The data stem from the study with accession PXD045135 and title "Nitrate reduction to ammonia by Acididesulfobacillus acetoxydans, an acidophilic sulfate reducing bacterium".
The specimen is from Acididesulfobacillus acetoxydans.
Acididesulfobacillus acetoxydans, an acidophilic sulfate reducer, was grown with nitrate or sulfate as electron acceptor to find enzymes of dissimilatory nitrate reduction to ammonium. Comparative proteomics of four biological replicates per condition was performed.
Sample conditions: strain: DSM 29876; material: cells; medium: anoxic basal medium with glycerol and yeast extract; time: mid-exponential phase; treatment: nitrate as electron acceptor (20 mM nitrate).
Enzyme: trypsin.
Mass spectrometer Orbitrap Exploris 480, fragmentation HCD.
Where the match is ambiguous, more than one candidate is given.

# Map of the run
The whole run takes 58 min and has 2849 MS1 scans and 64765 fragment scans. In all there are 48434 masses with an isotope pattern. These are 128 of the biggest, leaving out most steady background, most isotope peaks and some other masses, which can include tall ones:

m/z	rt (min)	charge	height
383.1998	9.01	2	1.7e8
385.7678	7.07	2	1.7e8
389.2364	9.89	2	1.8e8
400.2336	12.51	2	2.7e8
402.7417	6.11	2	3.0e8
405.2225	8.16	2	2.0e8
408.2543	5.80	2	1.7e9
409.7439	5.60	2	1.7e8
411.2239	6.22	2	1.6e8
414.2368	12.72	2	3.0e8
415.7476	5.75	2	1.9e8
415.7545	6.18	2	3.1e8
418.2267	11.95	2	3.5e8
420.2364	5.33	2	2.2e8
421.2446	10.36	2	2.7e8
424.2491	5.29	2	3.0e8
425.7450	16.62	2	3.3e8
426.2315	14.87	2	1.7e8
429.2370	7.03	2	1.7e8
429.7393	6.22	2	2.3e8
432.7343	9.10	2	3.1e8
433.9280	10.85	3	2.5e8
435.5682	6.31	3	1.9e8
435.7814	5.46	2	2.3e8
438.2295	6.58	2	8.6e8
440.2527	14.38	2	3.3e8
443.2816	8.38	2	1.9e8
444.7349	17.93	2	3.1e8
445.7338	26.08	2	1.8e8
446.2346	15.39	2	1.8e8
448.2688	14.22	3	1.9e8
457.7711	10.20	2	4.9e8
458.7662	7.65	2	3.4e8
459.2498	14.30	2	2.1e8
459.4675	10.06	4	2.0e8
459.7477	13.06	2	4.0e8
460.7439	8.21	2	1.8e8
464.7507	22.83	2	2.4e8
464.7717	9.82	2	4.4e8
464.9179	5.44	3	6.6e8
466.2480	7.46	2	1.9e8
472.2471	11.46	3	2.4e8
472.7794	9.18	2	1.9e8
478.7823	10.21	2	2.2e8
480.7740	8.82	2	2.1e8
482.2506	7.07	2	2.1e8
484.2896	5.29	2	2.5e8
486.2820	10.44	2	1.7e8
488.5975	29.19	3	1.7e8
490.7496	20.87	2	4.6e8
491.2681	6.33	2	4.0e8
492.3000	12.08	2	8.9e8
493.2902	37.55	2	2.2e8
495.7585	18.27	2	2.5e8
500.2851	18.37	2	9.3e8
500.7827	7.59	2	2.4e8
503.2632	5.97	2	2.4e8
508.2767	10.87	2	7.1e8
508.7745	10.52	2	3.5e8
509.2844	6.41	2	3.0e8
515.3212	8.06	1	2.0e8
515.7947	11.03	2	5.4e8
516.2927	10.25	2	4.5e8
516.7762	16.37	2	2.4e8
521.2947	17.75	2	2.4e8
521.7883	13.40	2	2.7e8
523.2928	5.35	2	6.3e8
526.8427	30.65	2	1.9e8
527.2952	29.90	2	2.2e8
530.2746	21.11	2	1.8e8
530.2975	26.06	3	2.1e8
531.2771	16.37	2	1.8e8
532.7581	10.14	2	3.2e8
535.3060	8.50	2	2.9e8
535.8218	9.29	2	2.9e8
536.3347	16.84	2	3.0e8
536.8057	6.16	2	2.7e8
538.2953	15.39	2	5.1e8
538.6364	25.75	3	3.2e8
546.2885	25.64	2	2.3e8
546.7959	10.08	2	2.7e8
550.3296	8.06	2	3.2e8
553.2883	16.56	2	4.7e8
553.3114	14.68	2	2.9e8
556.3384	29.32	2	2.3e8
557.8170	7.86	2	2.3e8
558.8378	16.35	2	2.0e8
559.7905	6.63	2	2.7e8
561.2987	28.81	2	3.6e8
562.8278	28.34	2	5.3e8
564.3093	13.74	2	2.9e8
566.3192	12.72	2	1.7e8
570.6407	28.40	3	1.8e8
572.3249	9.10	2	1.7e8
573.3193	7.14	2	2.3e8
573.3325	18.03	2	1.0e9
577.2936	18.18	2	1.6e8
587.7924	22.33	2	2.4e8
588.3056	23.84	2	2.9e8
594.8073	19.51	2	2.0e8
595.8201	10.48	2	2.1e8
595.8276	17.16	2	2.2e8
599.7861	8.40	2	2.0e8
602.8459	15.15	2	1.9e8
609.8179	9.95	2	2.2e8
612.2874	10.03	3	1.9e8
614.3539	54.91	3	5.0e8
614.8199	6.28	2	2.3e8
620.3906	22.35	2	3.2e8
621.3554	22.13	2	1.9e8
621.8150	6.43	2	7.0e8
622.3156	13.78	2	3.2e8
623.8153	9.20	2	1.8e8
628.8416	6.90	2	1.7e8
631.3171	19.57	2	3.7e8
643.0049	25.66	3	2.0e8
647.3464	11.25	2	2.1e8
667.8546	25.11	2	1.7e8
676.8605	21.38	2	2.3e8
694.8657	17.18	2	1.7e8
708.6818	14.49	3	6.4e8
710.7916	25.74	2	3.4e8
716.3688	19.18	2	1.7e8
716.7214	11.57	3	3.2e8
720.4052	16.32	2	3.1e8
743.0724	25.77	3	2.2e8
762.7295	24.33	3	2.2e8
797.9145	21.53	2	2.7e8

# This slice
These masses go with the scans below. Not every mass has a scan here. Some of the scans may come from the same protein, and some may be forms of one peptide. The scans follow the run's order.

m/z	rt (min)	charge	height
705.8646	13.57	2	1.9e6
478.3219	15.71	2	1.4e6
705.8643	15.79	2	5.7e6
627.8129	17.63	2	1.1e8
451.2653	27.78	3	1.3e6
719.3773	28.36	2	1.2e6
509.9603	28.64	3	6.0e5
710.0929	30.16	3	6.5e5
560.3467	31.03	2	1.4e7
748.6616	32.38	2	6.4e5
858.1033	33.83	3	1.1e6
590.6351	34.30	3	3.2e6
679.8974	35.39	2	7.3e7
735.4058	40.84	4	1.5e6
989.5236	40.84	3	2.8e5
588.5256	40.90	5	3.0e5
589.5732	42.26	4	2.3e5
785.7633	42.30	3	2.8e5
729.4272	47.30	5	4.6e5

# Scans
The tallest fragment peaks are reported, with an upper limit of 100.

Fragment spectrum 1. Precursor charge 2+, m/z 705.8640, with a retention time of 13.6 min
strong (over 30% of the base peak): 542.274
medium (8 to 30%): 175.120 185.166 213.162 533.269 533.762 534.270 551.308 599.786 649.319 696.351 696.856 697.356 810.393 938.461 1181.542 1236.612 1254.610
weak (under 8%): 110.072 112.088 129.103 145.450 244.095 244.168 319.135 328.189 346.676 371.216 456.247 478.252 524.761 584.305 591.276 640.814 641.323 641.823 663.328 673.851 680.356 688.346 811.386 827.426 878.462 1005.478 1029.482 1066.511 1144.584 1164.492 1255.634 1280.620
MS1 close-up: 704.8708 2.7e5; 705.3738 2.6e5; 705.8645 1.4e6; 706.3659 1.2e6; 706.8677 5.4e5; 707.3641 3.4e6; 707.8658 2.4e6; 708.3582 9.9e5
Likeliest peptide: IVDQQFEYGRR
Conf.: firm, 99%
Labelled peaks: 175.120 [y1]; 551.308 [y4]; 680.356 [y5]; 827.426 [y6]; 478.252 [y7++]; 542.274 [y8++]; 599.786 [y9++]; 649.319 [y10++]; 213.162 [b2]; 328.189 [b3]; 456.247 [b4]; 584.305 [b5]; 1236.612 [b10]; 371.216 [y3-NH3]; 663.328 [y5-NH3]; 810.393 [y6-NH3]; 938.461 [y7-NH3]; 1066.511 [y8-NH3]; 533.269 [y8-H2O++]; 533.762 [y8-NH3++]; 1181.542 [y9-NH3]; 591.276 [y9-NH3++]; 1280.620 [y10-NH3]; 640.814 [y10-NH3++]; 1005.478 [b8-H2O]; 185.166 [a2]; 696.856 [precursor-H2O++]; 697.356 [precursor-NH3++]; 244.095 [int(DQ)]; 112.088 [imm(R-NH3)]

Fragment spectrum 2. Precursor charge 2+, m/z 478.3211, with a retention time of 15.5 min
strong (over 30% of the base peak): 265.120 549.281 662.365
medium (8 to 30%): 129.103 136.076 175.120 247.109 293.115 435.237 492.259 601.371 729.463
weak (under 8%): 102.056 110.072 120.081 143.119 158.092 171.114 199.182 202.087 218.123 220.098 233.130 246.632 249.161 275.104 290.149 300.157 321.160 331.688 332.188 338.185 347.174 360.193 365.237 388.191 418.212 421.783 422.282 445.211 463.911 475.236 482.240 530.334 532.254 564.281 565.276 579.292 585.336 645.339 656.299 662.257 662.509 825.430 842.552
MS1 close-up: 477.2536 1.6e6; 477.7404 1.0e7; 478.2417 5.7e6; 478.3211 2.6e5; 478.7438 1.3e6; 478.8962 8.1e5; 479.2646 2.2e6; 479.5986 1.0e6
Likeliest peptide: LLKAEILR
Conf.: good, 90%
Labelled peaks: 175.120 [y1]; 530.334 [y4]; 601.371 [y5]; 729.463 [y6]; 365.237 [y6++]; 842.552 [y7]; 421.783 [y7++]; 158.092 [y1-NH3]; 199.182 [a2]; 102.056 [imm(E)]
Looks chimeric with: EYLGGPYR [z=2] - 293.115 [b2]; 338.185 [y2]; 435.237 [y3]; 492.259 [y4]; 549.281 [y5]; 662.365 [y6]; 825.430 [y7]

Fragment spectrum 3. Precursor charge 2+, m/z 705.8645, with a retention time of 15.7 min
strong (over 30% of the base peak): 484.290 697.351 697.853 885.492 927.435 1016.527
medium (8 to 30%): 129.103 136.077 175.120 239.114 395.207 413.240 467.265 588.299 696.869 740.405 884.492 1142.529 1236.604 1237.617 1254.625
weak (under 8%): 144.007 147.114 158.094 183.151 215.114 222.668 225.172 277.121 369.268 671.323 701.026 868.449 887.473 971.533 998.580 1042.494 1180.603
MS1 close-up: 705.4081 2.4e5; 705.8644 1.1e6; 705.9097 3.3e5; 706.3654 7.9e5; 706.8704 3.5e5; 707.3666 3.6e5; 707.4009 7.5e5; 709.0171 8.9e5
Likeliest peptide: RIVDQQFEYGR
Conf.: firm, 99%
Labelled peaks: 175.120 [y1]; 395.207 [y3]; 671.323 [y5]; 927.435 [y7]; 1254.625 [y10]; 369.268 [b3]; 484.290 [b4]; 740.405 [b6]; 887.473 [b7]; 1016.527 [b8]; 1236.604 [b10]; 158.094 [y1-NH3]; 215.114 [y2-NH3]; 467.265 [b4-NH3]; 697.351 [precursor-NH3++]; 277.121 [int(FE)]; 136.077 [imm(Y)]; 697.853 [precursor-NH3++ isotope]; 1237.617 [b10 isotope]

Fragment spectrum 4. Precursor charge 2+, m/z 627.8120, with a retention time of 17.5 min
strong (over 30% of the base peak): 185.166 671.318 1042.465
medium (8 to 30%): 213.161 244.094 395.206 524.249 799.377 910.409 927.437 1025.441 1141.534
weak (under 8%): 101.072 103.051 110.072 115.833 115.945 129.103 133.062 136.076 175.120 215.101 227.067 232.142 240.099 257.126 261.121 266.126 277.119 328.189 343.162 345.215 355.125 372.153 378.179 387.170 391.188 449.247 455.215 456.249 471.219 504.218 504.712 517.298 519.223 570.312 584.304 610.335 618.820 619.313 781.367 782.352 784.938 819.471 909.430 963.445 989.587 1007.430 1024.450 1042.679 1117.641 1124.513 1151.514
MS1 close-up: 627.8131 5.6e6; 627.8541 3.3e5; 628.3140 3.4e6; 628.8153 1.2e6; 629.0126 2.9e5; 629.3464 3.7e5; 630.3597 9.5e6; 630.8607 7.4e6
Compared with scan 1, this peptide measures about 156.10 Da lighter. The peaks in common include that scan's b2, b3, b4, b5 and y1. Moved by the same mass: scan 1's y4 to 395.206 (y3 here), y5 to 524.249 (y4 here), y6 to 671.318 (y5 here).
Likeliest peptide: IVDQQFEYGR
Conf.: firm, 99%
Labelled peaks: 175.120 [y1]; 232.142 [y2]; 395.206 [y3]; 524.249 [y4]; 671.318 [y5]; 799.377 [y6]; 927.437 [y7]; 1042.465 [y8]; 1141.534 [y9]; 213.161 [b2]; 328.189 [b3]; 456.249 [b4]; 584.304 [b5]; 378.179 [y3-NH3]; 781.367 [y6-H2O]; 782.352 [y6-NH3]; 391.188 [y6-H2O++]; 909.430 [y7-H2O]; 910.409 [y7-NH3]; 455.215 [y7-H2O++]; 1024.450 [y8-H2O]; 1025.441 [y8-NH3]; 1124.513 [y9-NH3]; 185.166 [a2]; 244.094 [int(DQ)]; 257.126 [int(QQ)]; 277.119 [int(FE)]; 343.162 [int(VDQ)]; 372.153 [int(DQQ)]; 471.219 [int(VDQQ)]; 519.223 [int(DQQF)]; 101.072 [imm(Q)]; 136.076 [imm(Y)]

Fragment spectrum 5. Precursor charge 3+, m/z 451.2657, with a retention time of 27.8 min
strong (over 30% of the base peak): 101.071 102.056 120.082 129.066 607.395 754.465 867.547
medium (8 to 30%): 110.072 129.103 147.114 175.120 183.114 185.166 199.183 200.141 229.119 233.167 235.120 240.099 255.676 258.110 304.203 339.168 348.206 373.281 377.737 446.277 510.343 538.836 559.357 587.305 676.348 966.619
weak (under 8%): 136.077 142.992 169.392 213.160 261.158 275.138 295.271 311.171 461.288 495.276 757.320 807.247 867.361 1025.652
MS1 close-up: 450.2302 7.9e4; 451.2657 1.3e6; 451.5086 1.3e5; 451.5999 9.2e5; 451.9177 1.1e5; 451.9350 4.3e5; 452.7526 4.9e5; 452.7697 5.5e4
Likeliest peptide: GAEQVLFPHLIK
Conf.: firm, 99%
Labelled peaks: 147.114 [y1]; 373.281 [y3]; 510.343 [y4]; 255.676 [y4++]; 607.395 [y5]; 304.203 [y5++]; 754.465 [y6]; 377.737 [y6++]; 867.547 [y7]; 966.619 [y8]; 129.066 [b2]; 258.110 [b3]; 129.103 [y1-H2O]; 240.099 [b3-H2O]; 101.071 [a2]; 185.166 [int(VL-CO)]; 213.160 [int(VL)]; 235.120 [int(PH)]; 348.206 [int(PHL)]; 461.288 [int(PHLI)]; 495.276 [int(LFPH)]; 102.056 [imm(E)]; 110.072 [imm(H)]; 120.082 [imm(F)]

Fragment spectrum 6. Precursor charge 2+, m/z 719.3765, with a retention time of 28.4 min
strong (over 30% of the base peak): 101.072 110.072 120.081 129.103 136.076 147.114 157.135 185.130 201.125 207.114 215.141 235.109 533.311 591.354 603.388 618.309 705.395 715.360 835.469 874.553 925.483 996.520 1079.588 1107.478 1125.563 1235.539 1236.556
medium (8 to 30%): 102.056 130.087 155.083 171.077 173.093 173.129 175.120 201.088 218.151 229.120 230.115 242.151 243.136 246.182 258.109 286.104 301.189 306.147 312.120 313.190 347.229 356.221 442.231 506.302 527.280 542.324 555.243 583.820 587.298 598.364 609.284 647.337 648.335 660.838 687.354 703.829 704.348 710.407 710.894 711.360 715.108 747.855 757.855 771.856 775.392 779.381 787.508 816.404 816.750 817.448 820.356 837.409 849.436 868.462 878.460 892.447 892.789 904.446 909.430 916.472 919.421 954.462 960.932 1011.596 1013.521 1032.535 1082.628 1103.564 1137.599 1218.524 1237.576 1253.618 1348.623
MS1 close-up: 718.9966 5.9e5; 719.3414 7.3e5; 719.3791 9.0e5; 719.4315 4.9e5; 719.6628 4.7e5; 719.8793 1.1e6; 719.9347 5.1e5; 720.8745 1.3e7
Likeliest peptide: ALQEAGYNPFSLK
Conf.: firm, 99%
Labelled peaks: 147.114 [y1]; 347.229 [y3]; 591.354 [y5]; 705.395 [y6]; 868.462 [y7]; 925.483 [y8]; 996.520 [y9]; 1125.563 [y10]; 1253.618 [y11]; 185.130 [b2]; 313.190 [b3]; 442.231 [b4]; 129.103 [y1-H2O]; 130.087 [y1-NH3]; 618.309 [y11-H2O++]; 157.135 [a2]; 258.109 [int(EAG)]; 101.072 [imm(Q)]; 102.056 [imm(E)]; 120.081 [imm(F)]; 136.076 [imm(Y)]
Looks chimeric with: EIIAHSALPFIVK [z=2] - 243.136 [b2]; 246.182 [y2]; 356.221 [b3]; 603.388 [y5]; 787.508 [y7]; 835.469 [b8]; 1079.588 [b10]

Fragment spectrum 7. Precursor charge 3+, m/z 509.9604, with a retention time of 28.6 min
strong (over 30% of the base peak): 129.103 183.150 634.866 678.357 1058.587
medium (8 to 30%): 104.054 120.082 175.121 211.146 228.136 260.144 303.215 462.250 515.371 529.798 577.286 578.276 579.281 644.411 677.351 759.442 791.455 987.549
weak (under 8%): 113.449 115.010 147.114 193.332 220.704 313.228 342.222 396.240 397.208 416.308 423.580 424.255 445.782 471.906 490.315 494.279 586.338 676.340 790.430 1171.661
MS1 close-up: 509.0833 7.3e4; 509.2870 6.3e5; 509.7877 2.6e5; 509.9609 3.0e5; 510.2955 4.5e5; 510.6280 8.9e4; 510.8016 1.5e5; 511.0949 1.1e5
Likeliest peptide: MKPIADLDDLLKR
Conf.: firm, 99%
Labelled peaks: 175.121 [y1]; 303.215 [y2]; 644.411 [y5]; 759.442 [y6]; 987.549 [y8]; 494.279 [y8++]; 1058.587 [y9]; 529.798 [y9++]; 1171.661 [y10]; 586.338 [y10++]; 634.866 [y11++]; 423.580 [y11+++]; 260.144 [b2]; 397.208 [int(PIAD)]; 104.054 [imm(M)]

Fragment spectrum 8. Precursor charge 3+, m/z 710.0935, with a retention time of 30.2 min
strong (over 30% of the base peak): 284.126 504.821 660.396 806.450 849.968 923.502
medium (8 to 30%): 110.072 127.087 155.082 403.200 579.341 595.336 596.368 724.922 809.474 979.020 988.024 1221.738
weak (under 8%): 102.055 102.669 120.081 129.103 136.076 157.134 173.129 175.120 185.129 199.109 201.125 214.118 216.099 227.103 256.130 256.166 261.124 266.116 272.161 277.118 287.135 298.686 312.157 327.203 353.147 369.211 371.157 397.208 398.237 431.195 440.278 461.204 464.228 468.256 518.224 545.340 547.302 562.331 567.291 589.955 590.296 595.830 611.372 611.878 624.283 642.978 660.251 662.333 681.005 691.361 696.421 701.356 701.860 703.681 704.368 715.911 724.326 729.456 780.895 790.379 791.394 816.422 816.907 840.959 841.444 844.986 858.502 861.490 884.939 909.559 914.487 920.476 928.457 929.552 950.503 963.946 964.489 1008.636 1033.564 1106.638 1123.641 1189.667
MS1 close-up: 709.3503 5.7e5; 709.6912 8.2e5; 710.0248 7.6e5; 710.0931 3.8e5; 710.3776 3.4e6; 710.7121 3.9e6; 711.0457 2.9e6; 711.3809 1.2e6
Likeliest peptide: LAAALAPEGLPLAEIRPAVQK
Conf.: good, 90%
Labelled peaks: 1221.738 [y11]; 611.372 [y11++]; 696.421 [y13++]; 809.474 [y15++]; 844.986 [y16++]; 185.129 [b2]; 256.166 [b3]; 327.203 [b4]; 129.103 [y1-H2O]; 157.134 [a2]; 102.055 [imm(E)]; 611.878 [y11++ isotope]
Looks chimeric with: GPEFSYEPVDVSLIPPRAR [z=3] - 155.082 [b2]; 175.120 [y1]; 284.126 [b3]; 431.195 [b4]; 518.224 [b5]; 596.368 [y5]; 1008.636 [y9]

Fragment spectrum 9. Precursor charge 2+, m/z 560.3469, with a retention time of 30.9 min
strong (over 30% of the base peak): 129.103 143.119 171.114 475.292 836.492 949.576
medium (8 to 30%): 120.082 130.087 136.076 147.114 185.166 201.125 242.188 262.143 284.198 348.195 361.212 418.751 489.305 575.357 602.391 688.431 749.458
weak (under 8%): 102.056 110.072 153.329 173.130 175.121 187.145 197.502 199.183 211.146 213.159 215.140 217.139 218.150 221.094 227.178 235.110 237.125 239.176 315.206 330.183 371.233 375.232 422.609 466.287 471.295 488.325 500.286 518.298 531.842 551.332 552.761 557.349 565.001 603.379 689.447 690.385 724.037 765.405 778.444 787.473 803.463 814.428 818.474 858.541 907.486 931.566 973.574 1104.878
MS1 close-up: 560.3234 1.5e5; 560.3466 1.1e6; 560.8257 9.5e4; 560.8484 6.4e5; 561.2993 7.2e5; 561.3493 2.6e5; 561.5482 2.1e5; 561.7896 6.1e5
Likeliest peptide: GILSFLKVDK
Conf.: firm, 99%
Labelled peaks: 147.114 [y1]; 262.143 [y2]; 361.212 [y3]; 489.305 [y4]; 602.391 [y5]; 749.458 [y6]; 375.232 [y6++]; 836.492 [y7]; 418.751 [y7++]; 949.576 [y8]; 475.292 [y8++]; 531.842 [y9++]; 171.114 [b2]; 284.198 [b3]; 371.233 [b4]; 518.298 [b5]; 858.541 [b8]; 973.574 [b9]; 129.103 [y1-H2O]; 130.087 [y1-NH3]; 471.295 [y4-H2O]; 818.474 [y7-H2O]; 931.566 [y8-H2O]; 466.287 [y8-H2O++]; 500.286 [b5-H2O]; 143.119 [a2]; 551.332 [precursor-H2O++]; 173.130 [int(LS-CO)]; 199.183 [int(IL-CO)]; 201.125 [int(LS)]; 227.178 [int(IL)]; 235.110 [int(SF)]; 242.188 [int(LK)]; 330.183 [int(LSF-H2O)]; 348.195 [int(LSF)]; 488.325 [int(FLKV)]; 120.082 [imm(F)]

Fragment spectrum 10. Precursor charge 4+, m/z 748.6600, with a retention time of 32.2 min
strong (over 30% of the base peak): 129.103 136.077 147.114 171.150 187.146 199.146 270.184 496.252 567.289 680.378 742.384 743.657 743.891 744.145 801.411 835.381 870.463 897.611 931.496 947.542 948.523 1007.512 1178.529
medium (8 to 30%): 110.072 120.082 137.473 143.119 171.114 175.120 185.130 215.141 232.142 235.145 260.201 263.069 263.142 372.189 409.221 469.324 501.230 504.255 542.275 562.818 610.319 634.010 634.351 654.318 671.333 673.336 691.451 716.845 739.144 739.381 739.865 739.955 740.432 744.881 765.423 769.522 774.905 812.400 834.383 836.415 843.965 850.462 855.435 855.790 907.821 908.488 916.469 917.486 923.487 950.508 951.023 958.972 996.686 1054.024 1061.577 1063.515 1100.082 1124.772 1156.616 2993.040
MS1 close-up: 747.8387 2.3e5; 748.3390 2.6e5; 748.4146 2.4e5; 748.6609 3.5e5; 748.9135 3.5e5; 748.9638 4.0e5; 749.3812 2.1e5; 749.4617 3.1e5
Likeliest peptide: VVALSGGYSRDEAAQ(deam)KLALNPGLIASFSR
Conf.: speculative, 35%
Alternative assignments: VVALSGGYSR(cit)DEAAQKLALNPGLIASFSR, speculative, 15%; VVALSGGYSRDEAAQKLALNPGLIASFSR selected as M+1, speculative, 5%; VVALSGGYSRDEAAQKLALN(deam)PGLIASFSR, speculative, 5%
Labelled peaks (first sequence): 175.120 [y1]; 409.221 [y3]; 496.252 [y4]; 567.289 [y5]; 680.378 [y6]; 850.462 [y8]; 947.542 [y9]; 1061.577 [y10]; 843.965 [y16++]; 870.463 [y25+++]; 199.146 [b2]; 270.184 [b3]; 1100.082 [b22++]; 1156.616 [b23++]; 171.150 [a2]; 744.145 [precursor-H2O++++]; 120.082 [imm(F)]; 136.077 [imm(Y)]

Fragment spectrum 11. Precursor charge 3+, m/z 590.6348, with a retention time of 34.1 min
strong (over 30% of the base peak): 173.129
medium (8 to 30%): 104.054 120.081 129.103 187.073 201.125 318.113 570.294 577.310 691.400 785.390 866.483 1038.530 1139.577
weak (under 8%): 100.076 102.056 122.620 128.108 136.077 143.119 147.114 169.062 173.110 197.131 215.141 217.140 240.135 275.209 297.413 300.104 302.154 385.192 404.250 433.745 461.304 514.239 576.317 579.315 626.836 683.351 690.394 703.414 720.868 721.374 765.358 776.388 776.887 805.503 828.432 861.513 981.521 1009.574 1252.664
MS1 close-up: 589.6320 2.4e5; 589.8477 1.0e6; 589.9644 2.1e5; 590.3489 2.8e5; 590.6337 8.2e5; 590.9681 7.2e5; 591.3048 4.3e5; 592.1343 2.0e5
Likeliest peptide: SIEGMLTGDYLWEKK
Conf.: firm, 99%
Labelled peaks: 147.114 [y1]; 275.209 [y2]; 404.250 [y3]; 703.414 [y5]; 866.483 [y6]; 433.745 [y6++]; 1038.530 [y8]; 1139.577 [y9]; 570.294 [y9++]; 1252.664 [y10]; 626.836 [y10++]; 720.868 [y12++]; 785.390 [y13++]; 201.125 [b2]; 129.103 [y1-H2O]; 683.351 [y11-H2O++]; 776.388 [y13-H2O++]; 173.129 [a2]; 169.062 [int(EG-H2O)]; 187.073 [int(EG)]; 197.131 [int(LT-H2O)]; 215.141 [int(LT)]; 300.104 [int(EGM-H2O)]; 302.154 [int(GML)]; 318.113 [int(EGM)]; 102.056 [imm(E)]; 104.054 [imm(M)]; 136.077 [imm(Y)]; 721.374 [y12++ isotope]; 776.887 [y13-H2O++ isotope]

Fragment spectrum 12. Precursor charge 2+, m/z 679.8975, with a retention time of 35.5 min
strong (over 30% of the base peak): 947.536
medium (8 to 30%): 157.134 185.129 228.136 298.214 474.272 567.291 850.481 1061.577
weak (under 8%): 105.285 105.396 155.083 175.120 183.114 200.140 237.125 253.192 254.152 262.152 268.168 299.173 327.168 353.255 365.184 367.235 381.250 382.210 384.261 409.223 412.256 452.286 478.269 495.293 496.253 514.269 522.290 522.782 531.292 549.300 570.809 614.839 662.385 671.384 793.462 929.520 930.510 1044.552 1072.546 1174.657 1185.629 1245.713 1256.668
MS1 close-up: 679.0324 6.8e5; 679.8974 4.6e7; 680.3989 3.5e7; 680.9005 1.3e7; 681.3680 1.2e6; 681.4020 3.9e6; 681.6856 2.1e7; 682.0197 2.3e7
Likeliest peptide: LALNPGLIASFSR
Conf.: firm, 99%
Labelled peaks: 175.120 [y1]; 262.152 [y2]; 409.223 [y3]; 496.253 [y4]; 567.291 [y5]; 793.462 [y7]; 850.481 [y8]; 947.536 [y9]; 474.272 [y9++]; 1061.577 [y10]; 531.292 [y10++]; 1174.657 [y11]; 185.129 [b2]; 298.214 [b3]; 412.256 [b4]; 929.520 [y9-H2O]; 930.510 [y9-NH3]; 1044.552 [y10-NH3]; 522.290 [y10-H2O++]; 522.782 [y10-NH3++]; 614.839 [y12-NH3++]; 662.385 [b7-NH3]; 157.134 [a2]; 384.261 [a4]; 671.384 [precursor-NH3++]; 155.083 [int(PG)]; 200.140 [int(LN-CO)]; 228.136 [int(LN)]; 268.168 [int(PGL)]; 299.173 [int(ALN)]; 381.250 [int(PGLI)]; 382.210 [int(LNPG)]; 452.286 [int(PGLIA)]

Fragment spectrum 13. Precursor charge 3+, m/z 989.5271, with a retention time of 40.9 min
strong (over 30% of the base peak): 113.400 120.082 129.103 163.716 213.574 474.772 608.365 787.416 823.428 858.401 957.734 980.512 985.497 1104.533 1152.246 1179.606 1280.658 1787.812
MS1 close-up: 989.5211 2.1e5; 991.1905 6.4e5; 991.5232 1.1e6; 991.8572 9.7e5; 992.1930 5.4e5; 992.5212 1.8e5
Likeliest peptide: FLPHIPPEQFPAQALTNELYIESGVR
Conf.: tentative, 60%
Labelled peaks: 823.428 [y7]; 1179.606 [y10]; 1280.658 [y11]; 608.365 [b5]; 787.416 [b14++]; 120.082 [imm(F)]

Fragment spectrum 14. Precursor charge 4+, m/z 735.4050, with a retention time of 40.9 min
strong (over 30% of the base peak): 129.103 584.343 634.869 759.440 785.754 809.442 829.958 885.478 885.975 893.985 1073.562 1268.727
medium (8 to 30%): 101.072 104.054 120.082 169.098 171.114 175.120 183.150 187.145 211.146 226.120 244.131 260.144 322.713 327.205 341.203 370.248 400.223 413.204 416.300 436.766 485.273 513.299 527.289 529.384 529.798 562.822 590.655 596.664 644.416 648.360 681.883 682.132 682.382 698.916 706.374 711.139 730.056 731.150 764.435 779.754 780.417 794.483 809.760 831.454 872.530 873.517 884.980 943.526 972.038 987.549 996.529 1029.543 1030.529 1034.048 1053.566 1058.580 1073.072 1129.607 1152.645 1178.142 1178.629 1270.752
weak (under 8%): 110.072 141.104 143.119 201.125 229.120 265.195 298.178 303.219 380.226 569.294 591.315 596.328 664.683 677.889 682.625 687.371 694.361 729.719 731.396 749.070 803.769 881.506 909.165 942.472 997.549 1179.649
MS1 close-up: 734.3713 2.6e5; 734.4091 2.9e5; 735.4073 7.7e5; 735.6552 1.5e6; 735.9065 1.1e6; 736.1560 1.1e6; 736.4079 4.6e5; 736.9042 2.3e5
Compared with scan 7, the neutral mass is about 1410.73 Da heavier. Recurring here: scan 7's y1, y2, y5, y6, y8, y9, y9++ and y11++.
Likeliest peptide: VDKGLAPLSDGVQMMKPIADLDDLLKR
Conf.: firm, 99%
Labelled peaks: 175.120 [y1]; 303.219 [y2]; 416.300 [y3]; 529.384 [y4]; 265.195 [y4++]; 644.416 [y5]; 322.713 [y5++]; 759.440 [y6]; 380.226 [y6++]; 872.530 [y7]; 436.766 [y7++]; 987.549 [y8]; 1058.580 [y9]; 529.798 [y9++]; 1268.727 [y11]; 634.869 [y11++]; 698.916 [y12++]; 764.435 [y13++]; 829.958 [y14++]; 893.985 [y15++]; 596.328 [y15+++]; 943.526 [y16++]; 972.038 [y17++]; 648.360 [y17+++]; 1029.543 [y18++]; 1073.072 [y19++]; 1129.607 [y20++]; 1178.142 [y21++]; 785.754 [y21+++]; 809.442 [y22+++]; 681.883 [y25++++]; 400.223 [b4]; 513.299 [b5]; 584.343 [b6]; 341.203 [b7++]; 794.483 [b8]; 881.506 [b9]; 996.529 [b10]; 1053.566 [b11]; 527.289 [b11++]; 1152.645 [b12]; 706.374 [b14++]; 1034.048 [b20++]; 485.273 [y8-H2O++]; 884.980 [y15-H2O++]; 885.478 [y15-NH3++]; 731.150 [precursor-NH3++++]; 141.104 [int(AP-CO)]; 143.119 [int(GL-CO)]; 169.098 [int(AP)]; 171.114 [int(GL)]; 183.150 [int(PL-CO)]; 201.125 [int(LS)]; 211.146 [int(PL)]; 229.120 [int(DL)]; 244.131 [int(DK)]; 260.144 [int(MK)]; 298.178 [int(PLS)]; 370.248 [int(KGLA)]; 413.204 [int(PLSD)]; 569.294 [int(PLSDGV)]; 101.072 [imm(Q)]; 104.054 [imm(M)]; 596.664 [y15+++ isotope]; 682.132 [y25++++ isotope]; 682.382 [y25++++ 2nd isotope]; 731.396 [precursor-NH3++++ isotope]; 885.975 [y15-NH3++ isotope]

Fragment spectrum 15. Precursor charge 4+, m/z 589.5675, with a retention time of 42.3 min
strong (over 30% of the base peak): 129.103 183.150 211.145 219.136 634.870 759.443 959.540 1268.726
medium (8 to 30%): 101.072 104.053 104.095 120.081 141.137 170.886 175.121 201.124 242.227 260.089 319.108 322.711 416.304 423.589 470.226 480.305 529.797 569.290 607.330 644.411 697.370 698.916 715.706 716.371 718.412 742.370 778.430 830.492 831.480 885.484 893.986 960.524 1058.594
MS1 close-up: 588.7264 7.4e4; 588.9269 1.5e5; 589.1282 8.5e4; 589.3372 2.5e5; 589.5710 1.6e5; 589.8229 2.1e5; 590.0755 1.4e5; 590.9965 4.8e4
Compared with scan 14, this peptide measures about 583.35 Da lighter. The peaks in common include scan 14's y5++, y6, y9, y9++, y11, y11++, y12++ and y15++. Moved by the same mass, divided by the ion's charge: scan 14's b11 to 470.226 (b5 here), b12 to 569.290 (b6 here), b20++ to 742.370 (b14++ here).
Likeliest peptide: PLSDGVQMMKPIADLDDLLKR
Conf.: firm, 99%
Labelled peaks: 175.121 [y1]; 416.304 [y3]; 644.411 [y5]; 322.711 [y5++]; 759.443 [y6]; 1058.594 [y9]; 529.797 [y9++]; 1268.726 [y11]; 634.870 [y11++]; 423.589 [y11+++]; 698.916 [y12++]; 893.986 [y15++]; 715.706 [y19+++]; 211.145 [b2]; 470.226 [b5]; 569.290 [b6]; 742.370 [b14++]; 885.484 [y15-NH3++]; 183.150 [a2]; 201.124 [int(LS)]; 260.089 [int(SDG)]; 101.072 [imm(Q)]; 104.053 [imm(M)]

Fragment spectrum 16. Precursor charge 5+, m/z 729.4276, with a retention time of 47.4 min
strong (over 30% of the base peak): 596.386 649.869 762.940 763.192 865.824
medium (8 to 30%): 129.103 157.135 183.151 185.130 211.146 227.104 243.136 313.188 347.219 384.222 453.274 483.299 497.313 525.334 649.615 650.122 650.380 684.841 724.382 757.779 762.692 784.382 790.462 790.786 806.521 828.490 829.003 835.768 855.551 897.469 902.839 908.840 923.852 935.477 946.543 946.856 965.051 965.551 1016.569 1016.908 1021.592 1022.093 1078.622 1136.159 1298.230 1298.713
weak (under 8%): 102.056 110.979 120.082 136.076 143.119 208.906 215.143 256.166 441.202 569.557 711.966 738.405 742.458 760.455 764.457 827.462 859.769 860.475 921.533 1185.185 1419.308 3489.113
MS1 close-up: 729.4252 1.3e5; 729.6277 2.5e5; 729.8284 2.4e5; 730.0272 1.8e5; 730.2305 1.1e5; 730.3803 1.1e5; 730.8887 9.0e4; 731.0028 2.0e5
Likeliest peptide: IAAAGLVPIIEPEVDILSADKAESERLLKAEILR
Conf.: good, 90%
Labelled peaks: 764.457 [y13++]; 828.490 [y14++]; 921.533 [y16++]; 965.051 [y17++]; 1021.592 [y18++]; 1185.185 [y21++]; 790.462 [y21+++]; 1298.230 [y23++]; 865.824 [y23+++]; 908.840 [y24+++]; 1419.308 [y25++]; 946.543 [y25+++]; 1016.569 [y27+++]; 185.130 [b2]; 256.166 [b3]; 384.222 [b5]; 497.313 [b6]; 596.386 [b7]; 806.521 [b9]; 157.135 [a2]; 313.188 [int(AAGL)]; 441.202 [int(PEVD)]; 453.274 [int(PIIE)]; 102.056 [imm(E)]; 965.551 [y17++ isotope]; 1016.908 [y27+++ isotope]; 1022.093 [y18++ isotope]

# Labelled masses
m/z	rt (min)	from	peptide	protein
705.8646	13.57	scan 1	IVDQQFEYGRR	fructose-bisphosphate aldolase (A0A8S0WYF7)
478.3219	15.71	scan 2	LLKAEILR	fructose-bisphosphate aldolase (A0A8S0WYF7)
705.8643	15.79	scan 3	RIVDQQFEYGR	fructose-bisphosphate aldolase (A0A8S0WYF7)
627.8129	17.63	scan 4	IVDQQFEYGR	fructose-bisphosphate aldolase (A0A8S0WYF7)
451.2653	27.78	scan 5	GAEQVLFPHLIK	tnaA
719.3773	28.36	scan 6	ALQEAGYNPFSLK	tnaA
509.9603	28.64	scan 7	MKPIADLDDLLKR	fructose-bisphosphate aldolase (A0A8S0WYF7)
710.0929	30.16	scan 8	LAAALAPEGLPLAEIRPAVQK	CoA-substrate-specific enzyme activase domain protein (A0A8S0W230)
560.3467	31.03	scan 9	GILSFLKVDK	fructose-bisphosphate aldolase (A0A8S0WYF7)
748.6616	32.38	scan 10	VVALSGGYSRDEAAQ(deam)KLALNPGLIASFSR (only a guess)	fructose-bisphosphate aldolase (A0A8S0WYF7), if the peptide is right
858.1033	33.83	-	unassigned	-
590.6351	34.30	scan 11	SIEGMLTGDYLWEKK	fructose-bisphosphate aldolase (A0A8S0WYF7)
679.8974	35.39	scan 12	LALNPGLIASFSR	fructose-bisphosphate aldolase (A0A8S0WYF7)
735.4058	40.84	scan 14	VDKGLAPLSDGVQMMKPIADLDDLLKR	fructose-bisphosphate aldolase (A0A8S0WYF7)
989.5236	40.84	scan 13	FLPHIPPEQFPAQALTNELYIESGVR (uncertain)	tnaA, if the peptide is right
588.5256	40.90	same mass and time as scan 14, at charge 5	VDKGLAPLSDGVQMMKPIADLDDLLKR	fructose-bisphosphate aldolase (A0A8S0WYF7)
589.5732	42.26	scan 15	PLSDGVQMMKPIADLDDLLKR	fructose-bisphosphate aldolase (A0A8S0WYF7)
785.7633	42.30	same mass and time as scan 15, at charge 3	PLSDGVQMMKPIADLDDLLKR	fructose-bisphosphate aldolase (A0A8S0WYF7)
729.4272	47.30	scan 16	IAAAGLVPIIEPEVDILSADKAESERLLKAEILR	fructose-bisphosphate aldolase (A0A8S0WYF7)

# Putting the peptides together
- Scans 1, 2, 3, 4, 7, 9, 11, 12, 14, 15 and 16: 11 peptides of fructose-bisphosphate aldolase (DEACI_0562, A0A8S0WYF7). These scans cover residues 92-140, 165-210 and 262-274 of its 306 residues. Scan 10 may belong here too.
- Scans 5 and 6: 2 peptides of Tryptophanase (tnaA, A0A8S0VXQ2). These scans cover residues 27-39 and 101-112 of its 459 residues. Scan 13 may belong here too.